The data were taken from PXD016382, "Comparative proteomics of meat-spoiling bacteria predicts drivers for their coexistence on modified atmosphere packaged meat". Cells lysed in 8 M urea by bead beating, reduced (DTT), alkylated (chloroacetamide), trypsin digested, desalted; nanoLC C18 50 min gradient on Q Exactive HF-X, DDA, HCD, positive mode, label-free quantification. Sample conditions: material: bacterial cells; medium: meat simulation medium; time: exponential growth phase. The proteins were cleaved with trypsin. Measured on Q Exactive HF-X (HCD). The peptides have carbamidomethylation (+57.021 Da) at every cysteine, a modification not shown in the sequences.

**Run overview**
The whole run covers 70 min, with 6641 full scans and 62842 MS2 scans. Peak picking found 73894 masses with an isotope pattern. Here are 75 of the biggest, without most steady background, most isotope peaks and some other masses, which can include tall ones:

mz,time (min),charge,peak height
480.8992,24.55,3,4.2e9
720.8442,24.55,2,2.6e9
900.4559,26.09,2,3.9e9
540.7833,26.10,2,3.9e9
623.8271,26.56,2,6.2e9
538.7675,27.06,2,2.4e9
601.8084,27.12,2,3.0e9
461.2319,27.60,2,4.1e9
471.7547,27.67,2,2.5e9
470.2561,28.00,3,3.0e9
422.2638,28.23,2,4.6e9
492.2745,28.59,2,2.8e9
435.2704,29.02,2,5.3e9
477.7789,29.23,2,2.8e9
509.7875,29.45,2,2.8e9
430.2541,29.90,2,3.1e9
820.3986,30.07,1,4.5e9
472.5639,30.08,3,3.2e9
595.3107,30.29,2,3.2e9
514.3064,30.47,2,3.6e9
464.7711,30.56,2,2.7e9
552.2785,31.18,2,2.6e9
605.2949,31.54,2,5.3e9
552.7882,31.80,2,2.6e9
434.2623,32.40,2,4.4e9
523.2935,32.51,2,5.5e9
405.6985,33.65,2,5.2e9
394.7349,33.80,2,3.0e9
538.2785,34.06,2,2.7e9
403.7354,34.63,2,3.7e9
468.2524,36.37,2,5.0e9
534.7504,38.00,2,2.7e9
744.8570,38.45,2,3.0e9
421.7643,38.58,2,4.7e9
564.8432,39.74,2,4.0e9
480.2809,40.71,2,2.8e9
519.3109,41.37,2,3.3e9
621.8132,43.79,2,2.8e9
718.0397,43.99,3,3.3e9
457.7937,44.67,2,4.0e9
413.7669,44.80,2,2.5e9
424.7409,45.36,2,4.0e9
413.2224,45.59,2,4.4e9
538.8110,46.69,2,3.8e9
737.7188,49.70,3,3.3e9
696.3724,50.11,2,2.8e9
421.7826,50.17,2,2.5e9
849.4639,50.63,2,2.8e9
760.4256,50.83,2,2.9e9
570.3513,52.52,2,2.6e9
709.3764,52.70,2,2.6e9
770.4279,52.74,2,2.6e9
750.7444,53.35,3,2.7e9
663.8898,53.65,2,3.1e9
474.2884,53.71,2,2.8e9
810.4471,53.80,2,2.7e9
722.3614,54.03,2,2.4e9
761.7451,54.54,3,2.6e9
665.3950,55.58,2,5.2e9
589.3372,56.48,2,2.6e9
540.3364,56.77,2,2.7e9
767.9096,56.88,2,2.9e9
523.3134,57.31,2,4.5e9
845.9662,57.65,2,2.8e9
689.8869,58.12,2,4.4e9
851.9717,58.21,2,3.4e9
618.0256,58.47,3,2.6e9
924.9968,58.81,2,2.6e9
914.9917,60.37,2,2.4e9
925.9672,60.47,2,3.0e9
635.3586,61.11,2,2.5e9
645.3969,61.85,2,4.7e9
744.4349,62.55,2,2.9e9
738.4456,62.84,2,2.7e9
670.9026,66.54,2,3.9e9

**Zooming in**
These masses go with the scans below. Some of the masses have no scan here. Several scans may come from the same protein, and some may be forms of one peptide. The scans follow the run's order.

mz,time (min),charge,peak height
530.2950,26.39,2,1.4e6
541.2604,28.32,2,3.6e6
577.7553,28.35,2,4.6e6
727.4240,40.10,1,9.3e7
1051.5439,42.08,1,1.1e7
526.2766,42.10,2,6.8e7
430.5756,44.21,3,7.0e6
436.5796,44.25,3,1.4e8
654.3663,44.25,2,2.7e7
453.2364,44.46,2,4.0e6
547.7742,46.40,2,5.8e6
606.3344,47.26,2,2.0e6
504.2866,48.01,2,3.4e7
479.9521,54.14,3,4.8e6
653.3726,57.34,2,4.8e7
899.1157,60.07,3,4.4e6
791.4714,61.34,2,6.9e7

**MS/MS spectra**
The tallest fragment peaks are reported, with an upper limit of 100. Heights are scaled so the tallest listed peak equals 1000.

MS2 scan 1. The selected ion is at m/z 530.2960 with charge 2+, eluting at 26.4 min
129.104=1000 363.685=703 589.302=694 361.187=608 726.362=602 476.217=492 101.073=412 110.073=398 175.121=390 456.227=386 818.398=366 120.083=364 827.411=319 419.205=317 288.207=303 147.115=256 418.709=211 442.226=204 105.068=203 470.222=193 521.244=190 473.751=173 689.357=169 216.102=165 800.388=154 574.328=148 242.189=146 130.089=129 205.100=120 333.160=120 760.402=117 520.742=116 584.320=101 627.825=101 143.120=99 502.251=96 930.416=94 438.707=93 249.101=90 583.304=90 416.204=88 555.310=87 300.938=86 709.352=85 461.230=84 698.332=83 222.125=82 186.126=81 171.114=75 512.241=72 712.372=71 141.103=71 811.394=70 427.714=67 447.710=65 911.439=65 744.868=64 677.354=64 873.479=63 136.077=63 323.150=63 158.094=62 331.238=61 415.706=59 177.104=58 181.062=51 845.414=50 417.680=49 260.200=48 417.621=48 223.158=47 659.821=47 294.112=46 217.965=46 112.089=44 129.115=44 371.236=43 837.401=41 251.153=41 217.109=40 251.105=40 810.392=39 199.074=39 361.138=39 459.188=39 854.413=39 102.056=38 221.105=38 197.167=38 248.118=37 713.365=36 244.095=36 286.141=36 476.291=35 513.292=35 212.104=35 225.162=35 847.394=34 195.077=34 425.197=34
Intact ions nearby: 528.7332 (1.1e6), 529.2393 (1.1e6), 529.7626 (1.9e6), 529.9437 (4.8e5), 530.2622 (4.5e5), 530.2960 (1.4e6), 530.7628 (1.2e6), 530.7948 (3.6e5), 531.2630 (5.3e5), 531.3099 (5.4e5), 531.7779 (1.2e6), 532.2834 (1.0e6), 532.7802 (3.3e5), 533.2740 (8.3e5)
Annotated peaks: E immonium at 102.056 | y(1)-H2O at 129.104 | y(1)-NH3 at 130.089 | y(1) at 147.115 | b(2)-NH3 at 225.162 | b(2) at 242.189 | y(2) at 260.200 | y(3) at 331.238 | b(3) at 371.236 | y(9)^2 at 473.751 | y(6) at 574.328 | y(7) at 689.357 | b(8) at 800.388 | y(8) at 818.398
Possible sequences:
1) LKEN(deam)GADAIK: 90%
From: Tagatose 1,6-diphosphate aldolase (lacD, A0AAW9JY56)

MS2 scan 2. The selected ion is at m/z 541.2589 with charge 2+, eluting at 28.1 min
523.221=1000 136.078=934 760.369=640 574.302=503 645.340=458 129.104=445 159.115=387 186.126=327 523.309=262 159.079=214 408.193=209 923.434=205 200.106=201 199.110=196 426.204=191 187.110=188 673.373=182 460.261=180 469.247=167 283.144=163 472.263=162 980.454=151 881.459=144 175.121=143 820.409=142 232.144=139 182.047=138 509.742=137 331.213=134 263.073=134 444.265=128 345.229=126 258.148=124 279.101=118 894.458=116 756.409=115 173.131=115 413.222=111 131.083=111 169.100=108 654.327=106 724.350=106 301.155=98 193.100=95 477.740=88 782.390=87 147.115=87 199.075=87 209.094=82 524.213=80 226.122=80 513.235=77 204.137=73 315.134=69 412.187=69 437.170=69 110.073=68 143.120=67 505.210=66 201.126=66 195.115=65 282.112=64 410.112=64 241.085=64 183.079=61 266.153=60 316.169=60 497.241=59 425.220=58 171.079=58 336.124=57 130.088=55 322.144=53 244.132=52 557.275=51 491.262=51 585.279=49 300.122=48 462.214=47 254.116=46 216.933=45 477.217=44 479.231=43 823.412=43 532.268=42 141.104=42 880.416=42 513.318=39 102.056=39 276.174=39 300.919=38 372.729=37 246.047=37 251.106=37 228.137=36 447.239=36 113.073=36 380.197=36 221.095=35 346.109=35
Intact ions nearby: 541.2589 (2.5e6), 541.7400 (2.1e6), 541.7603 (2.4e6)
Annotated peaks: E immonium at 102.056 | a(2) at 131.083 | Y immonium at 136.078 | b(2) at 159.079 | y(1) at 175.121 | y(2) at 232.144 | int(ANE) at 315.134 | b(3) at 322.144 | y(3) at 331.213 | int(GYD) at 336.124 | b(4) at 437.170 | y(4) at 460.261 | y(5)-NH3 at 557.275 | y(5) at 574.302 | y(6) at 645.340 | y(7) at 760.369 | y(8) at 923.434 | y(9) at 980.454
Possible sequences:
1) TGYDANEVGR: 99%
From: Tagatose 1,6-diphosphate aldolase (lacD, A0AAW9JY56)

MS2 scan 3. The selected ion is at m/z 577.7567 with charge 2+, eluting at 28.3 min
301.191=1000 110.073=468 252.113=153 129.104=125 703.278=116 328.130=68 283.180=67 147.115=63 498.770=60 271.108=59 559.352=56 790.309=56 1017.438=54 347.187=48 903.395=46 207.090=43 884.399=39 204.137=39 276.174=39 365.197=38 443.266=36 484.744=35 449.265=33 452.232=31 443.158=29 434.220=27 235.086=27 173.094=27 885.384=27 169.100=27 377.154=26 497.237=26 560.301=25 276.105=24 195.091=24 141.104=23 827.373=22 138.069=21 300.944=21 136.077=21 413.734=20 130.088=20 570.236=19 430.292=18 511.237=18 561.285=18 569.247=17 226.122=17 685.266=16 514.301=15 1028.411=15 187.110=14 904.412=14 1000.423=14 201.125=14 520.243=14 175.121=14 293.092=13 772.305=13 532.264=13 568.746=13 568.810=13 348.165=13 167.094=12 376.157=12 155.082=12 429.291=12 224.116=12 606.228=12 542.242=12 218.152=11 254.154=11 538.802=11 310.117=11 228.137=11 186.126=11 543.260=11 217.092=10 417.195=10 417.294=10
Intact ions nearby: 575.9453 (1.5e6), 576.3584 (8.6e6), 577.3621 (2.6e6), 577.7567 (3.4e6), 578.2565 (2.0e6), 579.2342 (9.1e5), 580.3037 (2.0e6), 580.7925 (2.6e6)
Annotated peaks: H immonium at 110.073 | Y immonium at 136.077 | a(2) at 224.116 | b(2)-NH3 at 235.086 | b(2) at 252.113 | y(2) at 271.108 | y(3)-H2O at 310.117 | y(3) at 328.130 | b(3)-H2O at 347.187 | b(3) at 365.197 | int(PYD) at 376.157 | b(4)-H2O at 434.220 | y(4) at 443.158 | b(4) at 452.232 | b(9)^2 at 511.237 | b(5)-NH3 at 532.264 | parent-H2O^2 at 568.746 | parent-NH3^2 at 569.247 | int(PYDGH) at 570.236 | y(5) at 606.228 | y(6)-H2O at 685.266 | y(6) at 703.278 | y(7)-H2O at 772.305 | y(7) at 790.309 | b(7) at 827.373 | b(8) at 884.399 | y(8)-H2O at 885.384 | y(8) at 903.395 | y(9)-NH3 at 1000.423 | y(9) at 1017.438
Possible sequences:
1) HNLSPYDGHD: 99%
From: N(4)-(Beta-N-acetylglucosaminyl)-L-asparaginase (RAK27_09585, A0AAW9K367)

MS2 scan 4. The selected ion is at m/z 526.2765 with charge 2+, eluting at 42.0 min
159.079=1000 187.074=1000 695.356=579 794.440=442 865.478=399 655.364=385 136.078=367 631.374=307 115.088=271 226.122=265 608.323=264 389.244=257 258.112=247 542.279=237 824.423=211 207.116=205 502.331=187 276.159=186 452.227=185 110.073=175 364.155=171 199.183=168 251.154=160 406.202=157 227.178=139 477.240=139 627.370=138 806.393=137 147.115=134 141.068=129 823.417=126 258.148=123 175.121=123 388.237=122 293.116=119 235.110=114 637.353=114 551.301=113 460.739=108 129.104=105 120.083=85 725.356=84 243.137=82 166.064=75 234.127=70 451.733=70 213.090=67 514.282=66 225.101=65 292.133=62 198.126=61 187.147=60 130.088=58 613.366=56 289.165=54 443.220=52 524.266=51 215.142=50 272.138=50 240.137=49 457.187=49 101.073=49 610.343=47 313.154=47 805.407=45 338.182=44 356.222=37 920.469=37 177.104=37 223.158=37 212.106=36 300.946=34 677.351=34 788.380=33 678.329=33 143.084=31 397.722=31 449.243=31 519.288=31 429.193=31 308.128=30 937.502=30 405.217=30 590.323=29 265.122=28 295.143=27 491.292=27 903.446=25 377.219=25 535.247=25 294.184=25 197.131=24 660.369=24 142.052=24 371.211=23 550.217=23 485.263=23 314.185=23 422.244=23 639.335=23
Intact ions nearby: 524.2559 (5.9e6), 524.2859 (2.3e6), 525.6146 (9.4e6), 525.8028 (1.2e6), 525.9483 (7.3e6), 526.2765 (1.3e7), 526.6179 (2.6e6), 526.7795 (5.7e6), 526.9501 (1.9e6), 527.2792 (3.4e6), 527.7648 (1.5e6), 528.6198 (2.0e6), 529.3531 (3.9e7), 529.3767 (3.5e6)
Annotated peaks: y(1)-H2O at 129.104 | y(1)-NH3 at 130.088 | Y immonium at 136.078 | y(1) at 147.115 | a(2) at 159.079 | b(2) at 187.074 | b(3) at 258.112 | y(2)-H2O at 258.148 | y(2) at 276.159 | int(EII) at 356.222 | int(AYE) at 364.155 | y(3) at 389.244 | y(6)^2 at 397.722 | int(YEI) at 406.202 | int(AYEI) at 477.240 | y(4) at 502.331 | int(YEII) at 519.288 | b(5) at 550.217 | y(5)-H2O at 613.366 | y(5) at 631.374 | y(6) at 794.440 | y(7) at 865.478
Possible sequences:
1) DAAYEIIEK: 99%
From: L-lactate dehydrogenase (ldh, A0AAW9JQR5)
Another precursor seems to contribute: IHSFGLPQSGYVNR (3+), giving y(1) at 175.121 | b(2) at 251.154 | y(2) at 289.165 | y(3) at 388.237 | b(5) at 542.279 | y(4) at 551.301 | y(5) at 608.323 | b(6) at 655.364 | y(6) at 695.356 | y(7) at 823.417 | y(8) at 920.469

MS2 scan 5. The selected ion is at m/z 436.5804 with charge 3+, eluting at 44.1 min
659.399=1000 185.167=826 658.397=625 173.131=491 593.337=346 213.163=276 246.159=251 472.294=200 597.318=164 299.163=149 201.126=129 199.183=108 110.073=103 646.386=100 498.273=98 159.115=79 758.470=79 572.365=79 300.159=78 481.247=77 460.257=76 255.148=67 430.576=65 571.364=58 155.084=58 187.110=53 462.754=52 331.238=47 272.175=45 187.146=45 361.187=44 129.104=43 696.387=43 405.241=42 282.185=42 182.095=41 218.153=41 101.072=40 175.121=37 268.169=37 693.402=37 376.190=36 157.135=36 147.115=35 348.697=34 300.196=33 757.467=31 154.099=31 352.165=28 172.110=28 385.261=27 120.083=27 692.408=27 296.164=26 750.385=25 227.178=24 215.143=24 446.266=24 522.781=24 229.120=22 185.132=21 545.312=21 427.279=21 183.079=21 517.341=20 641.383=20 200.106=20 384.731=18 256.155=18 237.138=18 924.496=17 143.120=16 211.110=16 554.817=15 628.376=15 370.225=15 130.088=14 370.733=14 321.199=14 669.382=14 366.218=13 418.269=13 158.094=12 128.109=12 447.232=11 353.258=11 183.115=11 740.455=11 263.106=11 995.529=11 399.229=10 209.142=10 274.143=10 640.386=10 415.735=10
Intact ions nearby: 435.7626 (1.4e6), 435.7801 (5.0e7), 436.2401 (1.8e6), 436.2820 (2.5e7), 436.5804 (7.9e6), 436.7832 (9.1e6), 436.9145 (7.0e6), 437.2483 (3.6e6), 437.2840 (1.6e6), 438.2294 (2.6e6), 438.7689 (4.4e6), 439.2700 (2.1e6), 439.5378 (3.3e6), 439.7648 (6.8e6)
Annotated peaks: a(1) at 101.072 | H immonium at 110.073 | y(1)-NH3 at 158.094 | a(2) at 172.110 | y(1) at 175.121 | b(2)-H2O at 182.095 | b(2)-NH3 at 183.079 | b(2) at 200.106 | y(2) at 246.159 | b(3)-NH3 at 296.164 | y(5)^2 at 299.163 | int(IAD) at 300.159 | y(6)^2 at 348.697 | int(HVD) at 352.165 | y(3) at 361.187 | b(4)-H2O at 366.218 | int(ADLV) at 399.229 | y(7)^2 at 405.241 | b(8)-H2O^2 at 415.735 | parent-H2O^3 at 430.576 | y(4) at 460.257 | y(8)^2 at 462.754 | b(5)-H2O at 481.247 | y(9)^2 at 498.273 | b(10)-H2O^2 at 522.781 | y(10)^2 at 554.817 | y(5) at 597.318 | b(7)-H2O at 693.402 | y(6) at 696.387 | y(8) at 924.496
Possible sequences:
1) QAIADLVHVDAR: 99%
From: L-lactate dehydrogenase (ldh, A0AAW9JQR5)
Another precursor seems to contribute: LVSVSLPR (2+), giving b(2) at 213.163 | y(2) at 272.175 | b(3) at 300.196 | y(3) at 385.261 | y(4) at 472.294 | y(5) at 571.364 | y(6) at 658.397 | y(7) at 757.467

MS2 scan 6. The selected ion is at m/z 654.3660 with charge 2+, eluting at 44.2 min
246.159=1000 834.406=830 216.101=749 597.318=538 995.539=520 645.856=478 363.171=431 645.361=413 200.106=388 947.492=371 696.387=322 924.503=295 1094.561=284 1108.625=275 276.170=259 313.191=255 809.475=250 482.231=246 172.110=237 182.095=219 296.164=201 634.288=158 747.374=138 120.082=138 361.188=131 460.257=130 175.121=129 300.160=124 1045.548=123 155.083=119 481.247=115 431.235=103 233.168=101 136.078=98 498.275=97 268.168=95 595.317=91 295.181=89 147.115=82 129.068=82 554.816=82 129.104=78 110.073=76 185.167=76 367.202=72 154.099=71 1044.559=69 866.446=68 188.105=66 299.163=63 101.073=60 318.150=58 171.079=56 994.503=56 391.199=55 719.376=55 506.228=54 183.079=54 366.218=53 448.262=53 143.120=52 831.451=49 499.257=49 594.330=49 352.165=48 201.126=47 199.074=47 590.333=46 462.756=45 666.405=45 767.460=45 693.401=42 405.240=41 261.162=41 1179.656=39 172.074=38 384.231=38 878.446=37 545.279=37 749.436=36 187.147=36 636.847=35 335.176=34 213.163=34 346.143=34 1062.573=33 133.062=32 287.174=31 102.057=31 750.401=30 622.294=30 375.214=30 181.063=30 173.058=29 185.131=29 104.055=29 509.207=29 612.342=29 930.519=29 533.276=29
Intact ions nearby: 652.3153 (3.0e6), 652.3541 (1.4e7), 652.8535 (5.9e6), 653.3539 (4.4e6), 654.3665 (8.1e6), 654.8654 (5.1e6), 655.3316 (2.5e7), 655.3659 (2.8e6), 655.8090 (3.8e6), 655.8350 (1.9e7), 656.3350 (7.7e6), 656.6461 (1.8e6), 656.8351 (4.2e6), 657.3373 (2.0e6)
The same neutral mass as scan 5, in a different charge state and at about the same time. Shared peaks include scan 5's y(4), y(5), y(6), y(7)^2, y(8), y(8)^2, y(9)^2 and y(10)^2.
Annotated peaks: a(1) at 101.073 | H immonium at 110.073 | a(2) at 172.110 | y(1) at 175.121 | b(2)-H2O at 182.095 | b(2)-NH3 at 183.079 | int(AI) at 185.131 | int(LV-CO) at 185.167 | b(2) at 200.106 | int(LV) at 213.163 | y(2) at 246.159 | b(3)-H2O at 295.181 | b(3)-NH3 at 296.164 | int(IAD) at 300.160 | b(3) at 313.191 | int(HVD) at 352.165 | y(3) at 361.188 | b(4)-H2O at 366.218 | b(4)-NH3 at 367.202 | b(4) at 384.231 | y(7)^2 at 405.240 | y(4) at 460.257 | y(8)^2 at 462.756 | b(5)-H2O at 481.247 | b(5)-NH3 at 482.231 | y(9)^2 at 498.275 | b(5) at 499.257 | y(10)^2 at 554.816 | y(11)^2 at 590.333 | b(6)-H2O at 594.330 | b(6)-NH3 at 595.317 | y(5) at 597.318 | b(6) at 612.342 | parent-H2O^2 at 645.361 | parent-NH3^2 at 645.856 | b(7)-H2O at 693.401 | y(6) at 696.387 | y(7) at 809.475 | b(8)-NH3 at 831.451 | y(8) at 924.503 | b(9)-NH3 at 930.519 | y(9) at 995.539 | b(10)-H2O at 1044.559 | b(10)-NH3 at 1045.548 | b(10) at 1062.573 | y(10) at 1108.625 | y(11) at 1179.656
Possible sequences:
1) QAIADLVHVDAR: 99%
From: L-lactate dehydrogenase (ldh, A0AAW9JQR5)

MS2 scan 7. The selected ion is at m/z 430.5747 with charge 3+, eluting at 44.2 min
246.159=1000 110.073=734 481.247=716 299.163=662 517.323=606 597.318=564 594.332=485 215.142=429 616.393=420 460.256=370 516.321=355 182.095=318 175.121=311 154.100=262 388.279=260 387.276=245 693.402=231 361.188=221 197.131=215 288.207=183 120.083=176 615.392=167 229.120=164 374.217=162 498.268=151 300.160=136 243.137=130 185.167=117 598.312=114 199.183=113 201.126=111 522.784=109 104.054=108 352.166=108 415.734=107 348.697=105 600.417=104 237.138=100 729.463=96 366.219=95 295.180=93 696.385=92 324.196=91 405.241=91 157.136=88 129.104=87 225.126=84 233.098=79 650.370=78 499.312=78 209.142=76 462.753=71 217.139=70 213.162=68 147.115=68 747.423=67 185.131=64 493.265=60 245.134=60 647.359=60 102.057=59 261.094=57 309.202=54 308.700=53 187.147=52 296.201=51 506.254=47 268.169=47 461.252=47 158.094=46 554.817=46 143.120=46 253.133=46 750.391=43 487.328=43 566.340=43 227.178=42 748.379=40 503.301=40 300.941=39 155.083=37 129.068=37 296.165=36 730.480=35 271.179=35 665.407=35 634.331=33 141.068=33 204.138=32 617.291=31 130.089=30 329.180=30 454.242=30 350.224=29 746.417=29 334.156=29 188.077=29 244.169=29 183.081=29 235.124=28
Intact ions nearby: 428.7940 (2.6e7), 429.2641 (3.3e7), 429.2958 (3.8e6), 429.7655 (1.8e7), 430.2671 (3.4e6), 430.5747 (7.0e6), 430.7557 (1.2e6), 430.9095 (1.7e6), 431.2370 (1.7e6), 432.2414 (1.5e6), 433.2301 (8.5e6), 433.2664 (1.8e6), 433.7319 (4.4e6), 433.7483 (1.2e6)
Annotated peaks: none
Possible sequences: unassigned

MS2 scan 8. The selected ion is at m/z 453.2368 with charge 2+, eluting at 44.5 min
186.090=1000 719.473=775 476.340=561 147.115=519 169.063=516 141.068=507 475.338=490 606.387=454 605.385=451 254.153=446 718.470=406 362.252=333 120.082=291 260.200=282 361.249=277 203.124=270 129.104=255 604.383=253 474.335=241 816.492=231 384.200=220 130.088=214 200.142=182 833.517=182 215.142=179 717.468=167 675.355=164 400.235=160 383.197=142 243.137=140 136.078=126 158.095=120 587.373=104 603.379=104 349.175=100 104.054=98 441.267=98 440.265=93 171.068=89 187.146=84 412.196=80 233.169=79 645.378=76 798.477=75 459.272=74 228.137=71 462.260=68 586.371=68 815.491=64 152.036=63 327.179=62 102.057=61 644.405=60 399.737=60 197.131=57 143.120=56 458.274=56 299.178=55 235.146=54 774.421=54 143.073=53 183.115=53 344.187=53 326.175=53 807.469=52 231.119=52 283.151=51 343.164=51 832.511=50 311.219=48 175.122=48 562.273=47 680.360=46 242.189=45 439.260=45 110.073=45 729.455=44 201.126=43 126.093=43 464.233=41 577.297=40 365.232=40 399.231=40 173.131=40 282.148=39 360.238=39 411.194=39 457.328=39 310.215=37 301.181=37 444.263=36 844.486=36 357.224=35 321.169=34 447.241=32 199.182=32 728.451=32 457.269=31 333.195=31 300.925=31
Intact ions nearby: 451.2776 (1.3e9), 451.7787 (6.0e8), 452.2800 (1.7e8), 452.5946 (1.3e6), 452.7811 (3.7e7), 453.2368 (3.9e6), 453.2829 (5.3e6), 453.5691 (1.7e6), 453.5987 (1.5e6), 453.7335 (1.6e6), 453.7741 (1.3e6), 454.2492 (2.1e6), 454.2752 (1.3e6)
Annotated peaks: M immonium at 104.054 | y(1)-H2O at 129.104 | y(1)-NH3 at 130.088 | y(1) at 147.115 | a(2) at 203.124 | b(2) at 231.119 | y(2) at 333.195 | y(3) at 447.241 | y(4) at 562.273 | y(5) at 675.355 | y(6) at 774.421
Possible sequences:
1) MVLDNWK: 90%
From: DUF695 domain-containing protein (RAK27_14285, A0AAW9K513)

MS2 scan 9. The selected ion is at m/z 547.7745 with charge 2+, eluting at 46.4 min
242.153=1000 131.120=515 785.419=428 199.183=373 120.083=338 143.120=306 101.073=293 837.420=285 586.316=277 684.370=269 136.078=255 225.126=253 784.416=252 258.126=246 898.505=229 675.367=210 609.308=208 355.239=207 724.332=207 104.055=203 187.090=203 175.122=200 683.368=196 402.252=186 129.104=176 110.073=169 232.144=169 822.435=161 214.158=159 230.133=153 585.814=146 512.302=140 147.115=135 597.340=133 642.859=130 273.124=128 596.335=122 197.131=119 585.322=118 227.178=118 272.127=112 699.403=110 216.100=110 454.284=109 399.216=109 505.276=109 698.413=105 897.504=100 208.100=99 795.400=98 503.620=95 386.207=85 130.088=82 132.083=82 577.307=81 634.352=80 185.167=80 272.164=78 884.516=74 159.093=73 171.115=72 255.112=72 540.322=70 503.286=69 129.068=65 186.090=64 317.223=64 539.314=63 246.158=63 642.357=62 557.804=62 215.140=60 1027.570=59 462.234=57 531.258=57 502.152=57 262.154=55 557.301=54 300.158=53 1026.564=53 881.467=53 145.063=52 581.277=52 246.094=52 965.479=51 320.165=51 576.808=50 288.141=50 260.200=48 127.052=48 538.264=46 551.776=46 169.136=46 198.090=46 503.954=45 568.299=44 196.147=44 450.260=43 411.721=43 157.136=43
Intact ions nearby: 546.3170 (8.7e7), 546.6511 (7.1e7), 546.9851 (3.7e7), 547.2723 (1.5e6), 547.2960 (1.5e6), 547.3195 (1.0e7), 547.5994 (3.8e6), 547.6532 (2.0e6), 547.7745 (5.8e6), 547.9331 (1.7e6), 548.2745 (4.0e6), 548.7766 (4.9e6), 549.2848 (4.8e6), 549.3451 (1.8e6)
Annotated peaks: Y immonium at 136.078 | W immonium at 159.093 | y(1) at 175.122 | a(2) at 230.133 | y(2) at 246.158 | b(2) at 258.126 | y(4) at 538.264 | y(5) at 609.308 | y(6) at 724.332 | y(7) at 837.420
Possible sequences:
1) AWLDAYEAR: 90%
From: N(4)-(Beta-N-acetylglucosaminyl)-L-asparaginase (RAK27_09585, A0AAW9K367)
Another precursor seems to contribute: IQLIGSQLTSGHGIGR (3+), giving y(2) at 232.144 | b(2) at 242.153 | b(3) at 355.239 | y(4) at 402.252 | y(5) at 539.314 | y(6) at 596.335 | y(7) at 683.368 | y(8) at 784.416 | y(9) at 897.504

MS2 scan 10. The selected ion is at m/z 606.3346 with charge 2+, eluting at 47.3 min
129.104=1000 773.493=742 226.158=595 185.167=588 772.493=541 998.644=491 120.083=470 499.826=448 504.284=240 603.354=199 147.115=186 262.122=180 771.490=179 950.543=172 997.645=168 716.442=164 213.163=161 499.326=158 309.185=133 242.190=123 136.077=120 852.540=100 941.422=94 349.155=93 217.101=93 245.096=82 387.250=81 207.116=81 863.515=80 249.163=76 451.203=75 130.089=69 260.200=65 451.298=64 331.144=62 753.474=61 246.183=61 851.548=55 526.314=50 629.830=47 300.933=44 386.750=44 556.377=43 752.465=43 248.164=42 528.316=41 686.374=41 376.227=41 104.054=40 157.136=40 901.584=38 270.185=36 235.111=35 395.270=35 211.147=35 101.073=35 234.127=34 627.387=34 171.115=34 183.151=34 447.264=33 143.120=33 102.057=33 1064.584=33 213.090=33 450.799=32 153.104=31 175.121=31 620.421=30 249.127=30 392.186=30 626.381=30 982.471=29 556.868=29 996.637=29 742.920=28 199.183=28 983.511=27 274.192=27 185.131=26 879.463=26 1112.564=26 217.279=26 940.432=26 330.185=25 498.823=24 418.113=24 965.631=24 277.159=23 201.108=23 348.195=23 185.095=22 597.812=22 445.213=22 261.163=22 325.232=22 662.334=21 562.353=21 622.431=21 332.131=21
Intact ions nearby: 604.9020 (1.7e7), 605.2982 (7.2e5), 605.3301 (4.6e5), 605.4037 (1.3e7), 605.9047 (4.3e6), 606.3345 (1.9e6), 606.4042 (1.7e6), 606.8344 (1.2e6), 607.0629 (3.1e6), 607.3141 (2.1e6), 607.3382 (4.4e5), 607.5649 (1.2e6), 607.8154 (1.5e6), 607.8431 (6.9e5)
Annotated peaks: F immonium at 120.083 | y(1)-H2O at 129.104 | y(1)-NH3 at 130.089 | y(1) at 147.115 | a(2) at 234.127 | b(2)-NH3 at 245.096 | y(2) at 248.164 | b(2) at 262.122 | int(LVG) at 270.185 | int(SFL-H2O) at 330.185 | b(3)-H2O at 331.144 | b(3)-NH3 at 332.131 | int(SFL) at 348.195 | b(3) at 349.155 | y(4) at 376.227 | y(5) at 447.264 | y(6) at 504.284 | y(7) at 603.354 | y(8) at 716.442 | y(9) at 863.515 | y(10) at 950.543 | y(11) at 1064.584
Possible sequences:
1) FNSFLVGAGATK: 99%
From: N(4)-(Beta-N-acetylglucosaminyl)-L-asparaginase (RAK27_09585, A0AAW9K367)

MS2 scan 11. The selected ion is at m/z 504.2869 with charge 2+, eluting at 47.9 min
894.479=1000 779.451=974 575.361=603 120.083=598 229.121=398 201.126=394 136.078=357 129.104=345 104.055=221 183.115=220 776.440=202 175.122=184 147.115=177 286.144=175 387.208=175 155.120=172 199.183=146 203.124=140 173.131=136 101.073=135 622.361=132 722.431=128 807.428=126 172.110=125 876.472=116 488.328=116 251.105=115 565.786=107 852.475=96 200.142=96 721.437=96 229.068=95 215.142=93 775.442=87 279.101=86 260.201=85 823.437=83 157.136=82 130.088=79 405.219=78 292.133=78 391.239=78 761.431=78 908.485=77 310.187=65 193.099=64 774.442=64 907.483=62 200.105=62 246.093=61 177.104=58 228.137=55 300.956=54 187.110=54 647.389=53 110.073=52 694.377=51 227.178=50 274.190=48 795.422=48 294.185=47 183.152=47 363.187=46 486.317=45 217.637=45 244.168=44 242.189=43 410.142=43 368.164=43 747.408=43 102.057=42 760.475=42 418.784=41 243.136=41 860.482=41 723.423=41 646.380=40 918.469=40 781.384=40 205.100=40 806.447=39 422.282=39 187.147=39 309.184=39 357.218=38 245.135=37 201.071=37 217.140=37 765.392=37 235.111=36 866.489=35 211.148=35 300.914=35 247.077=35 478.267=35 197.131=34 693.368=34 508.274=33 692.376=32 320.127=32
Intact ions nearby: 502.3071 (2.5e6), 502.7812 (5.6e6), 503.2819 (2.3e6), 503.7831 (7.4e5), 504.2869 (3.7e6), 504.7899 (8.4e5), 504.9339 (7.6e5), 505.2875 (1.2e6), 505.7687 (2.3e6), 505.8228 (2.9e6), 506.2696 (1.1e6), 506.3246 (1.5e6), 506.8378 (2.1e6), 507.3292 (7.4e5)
Annotated peaks: F immonium at 120.083 | y(1) at 175.122 | int(GF-CO) at 177.104 | int(TL-CO) at 187.147 | int(TL-H2O) at 197.131 | a(2) at 201.126 | int(GF) at 205.100 | int(TL) at 215.142 | b(2) at 229.121 | int(FS) at 235.111 | y(2) at 274.190 | b(3) at 286.144 | int(GFS) at 292.133 | int(DGF) at 320.127 | y(4) at 488.328 | y(5) at 575.361 | y(6) at 722.431 | y(7) at 779.451 | y(8)-H2O at 876.472 | y(8) at 894.479
Possible sequences:
1) IDGFSTLVR: 99%
From: DUF695 domain-containing protein (RAK27_14285, A0AAW9K513)

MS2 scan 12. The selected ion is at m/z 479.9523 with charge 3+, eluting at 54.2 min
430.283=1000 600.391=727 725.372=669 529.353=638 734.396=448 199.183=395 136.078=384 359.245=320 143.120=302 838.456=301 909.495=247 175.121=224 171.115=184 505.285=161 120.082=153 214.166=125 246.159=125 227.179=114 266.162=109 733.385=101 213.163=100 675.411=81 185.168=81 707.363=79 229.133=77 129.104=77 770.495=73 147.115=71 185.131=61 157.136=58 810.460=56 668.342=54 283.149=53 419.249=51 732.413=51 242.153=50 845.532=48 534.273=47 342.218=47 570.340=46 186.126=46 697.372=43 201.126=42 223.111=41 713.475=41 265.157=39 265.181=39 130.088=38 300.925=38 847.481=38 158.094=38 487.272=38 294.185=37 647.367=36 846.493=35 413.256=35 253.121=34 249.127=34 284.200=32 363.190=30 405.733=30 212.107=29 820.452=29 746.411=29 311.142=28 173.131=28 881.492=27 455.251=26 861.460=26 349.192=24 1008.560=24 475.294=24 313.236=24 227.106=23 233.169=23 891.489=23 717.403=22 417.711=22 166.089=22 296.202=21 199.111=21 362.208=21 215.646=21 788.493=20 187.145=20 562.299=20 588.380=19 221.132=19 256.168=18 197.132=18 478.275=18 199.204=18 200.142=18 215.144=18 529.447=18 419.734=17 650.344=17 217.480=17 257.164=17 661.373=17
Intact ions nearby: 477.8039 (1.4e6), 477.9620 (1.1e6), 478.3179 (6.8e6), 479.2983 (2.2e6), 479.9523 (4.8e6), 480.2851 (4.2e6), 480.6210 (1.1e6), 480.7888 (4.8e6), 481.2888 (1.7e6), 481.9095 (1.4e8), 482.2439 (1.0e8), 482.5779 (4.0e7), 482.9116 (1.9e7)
Annotated peaks: F immonium at 120.082 | Y immonium at 136.078 | int(GI-CO) at 143.120 | int(IA-CO) at 157.136 | y(1)-NH3 at 158.094 | int(GI) at 171.115 | y(1) at 175.121 | int(IA) at 185.131 | b(2) at 186.126 | y(4)^2 at 215.646 | int(TF-CO) at 221.132 | y(2)-NH3 at 229.133 | int(GIA) at 242.153 | y(2) at 246.159 | int(TF) at 249.127 | int(ALA) at 256.168 | b(3) at 257.164 | y(5)^2 at 265.181 | int(FY-CO) at 283.149 | int(IAV) at 284.200 | int(FY) at 311.142 | y(3)-NH3 at 342.218 | y(3) at 359.245 | b(7)^2 at 363.190 | y(4)-NH3 at 413.256 | b(8)^2 at 419.734 | y(4) at 430.283 | b(9)^2 at 455.251 | b(5)-H2O at 487.272 | b(5) at 505.285 | y(5) at 529.353 | y(6) at 600.391 | b(6)-H2O at 650.344 | a(7) at 697.372 | b(7)-H2O at 707.363 | y(7) at 713.475 | b(7) at 725.372 | y(8) at 770.495 | a(8) at 810.460 | b(8)-H2O at 820.452 | b(8) at 838.456 | b(9)-H2O at 891.489 | b(9) at 909.495 | b(10) at 1008.560
Possible sequences:
1) KGATFYGIAVALAR: 99%
From: L-lactate dehydrogenase (ldh, A0AAW9JQR5)
Another precursor seems to contribute: LISIDLMR (2+), giving b(2) at 227.179 | y(3) at 419.249 | y(5) at 647.367 | y(6) at 734.396 | y(7) at 847.481

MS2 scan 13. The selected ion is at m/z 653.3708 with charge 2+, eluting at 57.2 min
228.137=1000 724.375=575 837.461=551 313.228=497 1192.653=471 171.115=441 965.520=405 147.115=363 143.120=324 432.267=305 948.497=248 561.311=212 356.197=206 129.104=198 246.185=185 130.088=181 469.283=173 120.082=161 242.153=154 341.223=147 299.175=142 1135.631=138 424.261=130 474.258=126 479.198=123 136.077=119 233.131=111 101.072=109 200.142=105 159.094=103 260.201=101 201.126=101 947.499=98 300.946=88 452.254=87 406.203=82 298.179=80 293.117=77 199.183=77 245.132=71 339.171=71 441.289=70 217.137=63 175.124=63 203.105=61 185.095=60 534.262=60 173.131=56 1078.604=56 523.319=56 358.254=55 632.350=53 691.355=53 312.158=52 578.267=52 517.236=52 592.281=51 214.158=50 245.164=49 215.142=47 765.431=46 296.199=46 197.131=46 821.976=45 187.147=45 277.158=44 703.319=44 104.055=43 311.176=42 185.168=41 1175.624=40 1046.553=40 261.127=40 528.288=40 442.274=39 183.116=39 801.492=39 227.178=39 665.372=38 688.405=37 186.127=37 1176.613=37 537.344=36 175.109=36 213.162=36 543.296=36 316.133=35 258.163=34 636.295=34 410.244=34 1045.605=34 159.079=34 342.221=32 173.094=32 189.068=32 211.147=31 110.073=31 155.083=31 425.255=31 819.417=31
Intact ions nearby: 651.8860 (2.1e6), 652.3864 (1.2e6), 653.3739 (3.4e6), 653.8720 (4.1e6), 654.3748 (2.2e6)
Annotated peaks: Q immonium at 101.072 | y(1)-H2O at 129.104 | y(1)-NH3 at 130.088 | Y immonium at 136.077 | a(2) at 143.120 | y(1) at 147.115 | W immonium at 159.094 | b(2) at 171.115 | a(3) at 200.142 | int(LQ-CO) at 214.158 | b(3) at 228.137 | int(LQ) at 242.153 | y(2) at 246.185 | int(IY) at 277.158 | int(YE) at 293.117 | int(GLQ) at 299.175 | a(4) at 313.228 | int(EW) at 316.133 | b(4) at 341.223 | int(GGLQ) at 356.197 | int(IYE) at 406.203 | y(3) at 432.267 | a(5) at 441.289 | b(5)-NH3 at 452.254 | b(5) at 469.283 | y(7)-H2O^2 at 474.258 | int(YEW) at 479.198 | int(QIYE) at 534.262 | y(4)-H2O at 543.296 | y(4) at 561.311 | int(YEWV) at 578.267 | int(IYEW) at 592.281 | y(5) at 724.375 | y(6) at 837.461 | y(7)-NH3 at 948.497 | y(7) at 965.520 | y(8) at 1078.604 | y(9) at 1135.631 | y(10)-NH3 at 1175.624 | y(10) at 1192.653
Possible sequences:
1) IGGLQIYEWVK: 99%
From: L-lactate dehydrogenase (ldh, A0AAW9JQR5)

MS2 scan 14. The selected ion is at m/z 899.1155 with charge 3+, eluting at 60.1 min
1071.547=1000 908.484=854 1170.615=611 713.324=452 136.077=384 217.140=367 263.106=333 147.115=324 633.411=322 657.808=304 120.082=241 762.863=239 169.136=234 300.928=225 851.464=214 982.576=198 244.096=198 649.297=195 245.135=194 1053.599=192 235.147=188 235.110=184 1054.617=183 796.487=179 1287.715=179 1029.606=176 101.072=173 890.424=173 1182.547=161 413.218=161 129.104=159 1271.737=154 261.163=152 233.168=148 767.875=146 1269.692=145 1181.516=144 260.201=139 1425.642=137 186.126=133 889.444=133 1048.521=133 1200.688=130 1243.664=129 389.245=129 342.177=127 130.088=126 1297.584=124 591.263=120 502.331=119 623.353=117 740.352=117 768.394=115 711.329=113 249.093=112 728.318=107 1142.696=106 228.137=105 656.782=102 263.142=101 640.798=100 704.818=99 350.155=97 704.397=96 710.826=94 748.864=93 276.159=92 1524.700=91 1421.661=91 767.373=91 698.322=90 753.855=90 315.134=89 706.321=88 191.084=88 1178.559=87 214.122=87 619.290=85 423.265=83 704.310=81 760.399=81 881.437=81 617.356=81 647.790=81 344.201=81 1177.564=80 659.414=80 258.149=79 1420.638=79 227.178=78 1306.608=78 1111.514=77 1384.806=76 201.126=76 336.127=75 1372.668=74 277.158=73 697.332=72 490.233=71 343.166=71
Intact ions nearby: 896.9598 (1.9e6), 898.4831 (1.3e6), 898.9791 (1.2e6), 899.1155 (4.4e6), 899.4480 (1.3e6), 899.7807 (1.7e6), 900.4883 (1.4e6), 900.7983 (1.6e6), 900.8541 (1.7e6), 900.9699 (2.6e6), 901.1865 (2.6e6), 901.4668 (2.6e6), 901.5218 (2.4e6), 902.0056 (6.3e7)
Annotated peaks: Q immonium at 101.072 | F immonium at 120.082 | y(1)-H2O at 129.104 | y(1)-NH3 at 130.088 | Y immonium at 136.077 | y(1) at 147.115 | int(AAA) at 214.122 | a(2) at 217.140 | int(LL) at 227.178 | int(QV) at 228.137 | int(FS) at 235.110 | int(VY-CO) at 235.147 | int(DQ) at 244.096 | b(2) at 245.135 | y(2)-H2O at 258.149 | int(VY) at 263.142 | y(2) at 276.159 | int(ADQ) at 315.134 | int(DQV) at 343.166 | y(3) at 389.245 | y(4) at 502.331 | y(5) at 617.356 | b(13)^2 at 649.297 | b(14)-H2O^2 at 704.310 | y(6) at 704.397 | b(14)-NH3^2 at 704.818 | b(14)^2 at 713.324 | b(15)-H2O^2 at 753.855 | b(15)^2 at 762.863 | y(7) at 851.464 | y(8) at 908.484 | y(9) at 1071.547 | b(11) at 1111.514 | y(10) at 1170.615 | b(12) at 1182.547 | y(11) at 1269.692 | b(13) at 1297.584 | b(14) at 1425.642 | b(15) at 1524.700
Possible sequences:
1) LMGTGM(ox)HPQAAADQVVYGFSDLLEK as its M+1 isotope: 95%
From: N(4)-(Beta-N-acetylglucosaminyl)-L-asparaginase (RAK27_09585, A0AAW9K367)

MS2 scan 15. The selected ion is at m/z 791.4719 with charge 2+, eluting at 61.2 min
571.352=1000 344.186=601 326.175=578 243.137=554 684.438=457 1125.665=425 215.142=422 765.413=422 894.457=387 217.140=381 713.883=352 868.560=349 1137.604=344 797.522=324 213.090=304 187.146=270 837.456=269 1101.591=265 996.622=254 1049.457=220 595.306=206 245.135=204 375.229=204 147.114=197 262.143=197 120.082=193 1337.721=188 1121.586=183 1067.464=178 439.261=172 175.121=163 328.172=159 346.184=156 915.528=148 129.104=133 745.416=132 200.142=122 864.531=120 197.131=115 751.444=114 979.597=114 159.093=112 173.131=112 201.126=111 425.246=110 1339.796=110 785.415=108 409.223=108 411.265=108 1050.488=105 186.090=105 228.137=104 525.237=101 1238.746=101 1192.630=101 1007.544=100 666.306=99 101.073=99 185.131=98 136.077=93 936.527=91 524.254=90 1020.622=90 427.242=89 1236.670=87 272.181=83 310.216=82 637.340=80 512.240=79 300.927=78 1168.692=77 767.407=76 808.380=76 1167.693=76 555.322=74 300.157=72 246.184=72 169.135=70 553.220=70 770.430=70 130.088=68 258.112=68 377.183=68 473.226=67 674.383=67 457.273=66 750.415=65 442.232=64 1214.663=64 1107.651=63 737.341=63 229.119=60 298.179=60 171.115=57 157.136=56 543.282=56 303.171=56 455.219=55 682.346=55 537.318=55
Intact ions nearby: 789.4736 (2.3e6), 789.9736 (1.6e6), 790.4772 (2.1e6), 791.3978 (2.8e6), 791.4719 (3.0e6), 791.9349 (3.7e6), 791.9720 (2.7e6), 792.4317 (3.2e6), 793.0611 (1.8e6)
Annotated peaks: Q immonium at 101.073 | y(1)-H2O at 129.104 | y(1)-NH3 at 130.088 | y(1) at 147.114 | a(2) at 215.142 | b(2) at 243.137 | y(2) at 262.143 | int(LPV) at 310.216 | b(3)-H2O at 326.175 | b(3) at 344.186 | y(3) at 375.229 | int(PVID) at 425.246 | b(4)-H2O at 439.261 | int(IEQA) at 442.232 | b(4) at 457.273 | y(5) at 571.352 | y(6) at 684.438 | b(7)-H2O at 767.407 | b(7) at 785.415 | y(7) at 797.522 | y(8) at 868.560 | y(9)-NH3 at 979.597 | y(9) at 996.622 | y(10)-H2O at 1107.651 | y(10) at 1125.665 | y(11) at 1238.746 | y(12) at 1339.796
Possible sequences:
1) LETIEQAILPVIDK: 99%
From: DUF695 domain-containing protein (RAK27_14285, A0AAW9K513)
Another precursor seems to contribute: MITVSNVSLLFSDR (2+), giving y(1) at 175.121 | b(2) at 245.135 | b(3) at 346.184 | y(3) at 377.183 | y(4) at 524.254 | y(5) at 637.340 | y(7) at 837.456 | y(8) at 936.527 | y(10) at 1137.604 | y(11) at 1236.670 | y(12) at 1337.721

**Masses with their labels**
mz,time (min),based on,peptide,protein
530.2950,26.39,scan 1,LKEN(deam)GADAIK,lacD
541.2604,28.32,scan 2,TGYDANEVGR,lacD
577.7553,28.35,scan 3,HNLSPYDGHD,N(4)-(Beta-N-acetylglucosaminyl)-L-asparaginase (A0AAW9K367)
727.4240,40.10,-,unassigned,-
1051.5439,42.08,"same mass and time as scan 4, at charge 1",DAAYEIIEK,ldh
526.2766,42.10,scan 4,DAAYEIIEK,ldh
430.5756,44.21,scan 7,unassigned,-
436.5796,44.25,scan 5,QAIADLVHVDAR,ldh
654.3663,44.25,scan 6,QAIADLVHVDAR,ldh
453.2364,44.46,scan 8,MVLDNWK,DUF695 domain-containing protein (A0AAW9K513)
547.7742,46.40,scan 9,AWLDAYEAR,N(4)-(Beta-N-acetylglucosaminyl)-L-asparaginase (A0AAW9K367)
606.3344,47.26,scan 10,FNSFLVGAGATK,N(4)-(Beta-N-acetylglucosaminyl)-L-asparaginase (A0AAW9K367)
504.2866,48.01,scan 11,IDGFSTLVR,DUF695 domain-containing protein (A0AAW9K513)
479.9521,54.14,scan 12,KGATFYGIAVALAR,ldh
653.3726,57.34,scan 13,IGGLQIYEWVK,ldh
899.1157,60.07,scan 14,LMGTGM(ox)HPQAAADQVVYGFSDLLEK as its M+1 isotope,N(4)-(Beta-N-acetylglucosaminyl)-L-asparaginase (A0AAW9K367)
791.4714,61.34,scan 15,LETIEQAILPVIDK,DUF695 domain-containing protein (A0AAW9K513)

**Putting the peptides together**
- Scans 1 and 2: 2 peptides of Tagatose 1,6-diphosphate aldolase (lacD, A0AAW9JY56). These scans cover residues 95-104 and 117-126 of its 330 residues.
- Scans 3, 9, 10 and 14: 4 peptides of N(4)-(Beta-N-acetylglucosaminyl)-L-asparaginase (RAK27_09585, A0AAW9K367). These scans cover residues 99-110, 141-150, 220-244 and 303-311 of its 317 residues.
- Scans 4, 5, 6, 12 and 13: 4 peptides of L-lactate dehydrogenase (ldh, A0AAW9JQR5). These scans cover residues 160-171, 194-204 and 223-245 of its 321 residues.
- Scans 8, 11 and 15: 3 peptides of DUF695 domain-containing protein (RAK27_14285, A0AAW9K513). These scans cover residues 1-7, 13-21 and 62-75 of its 141 residues.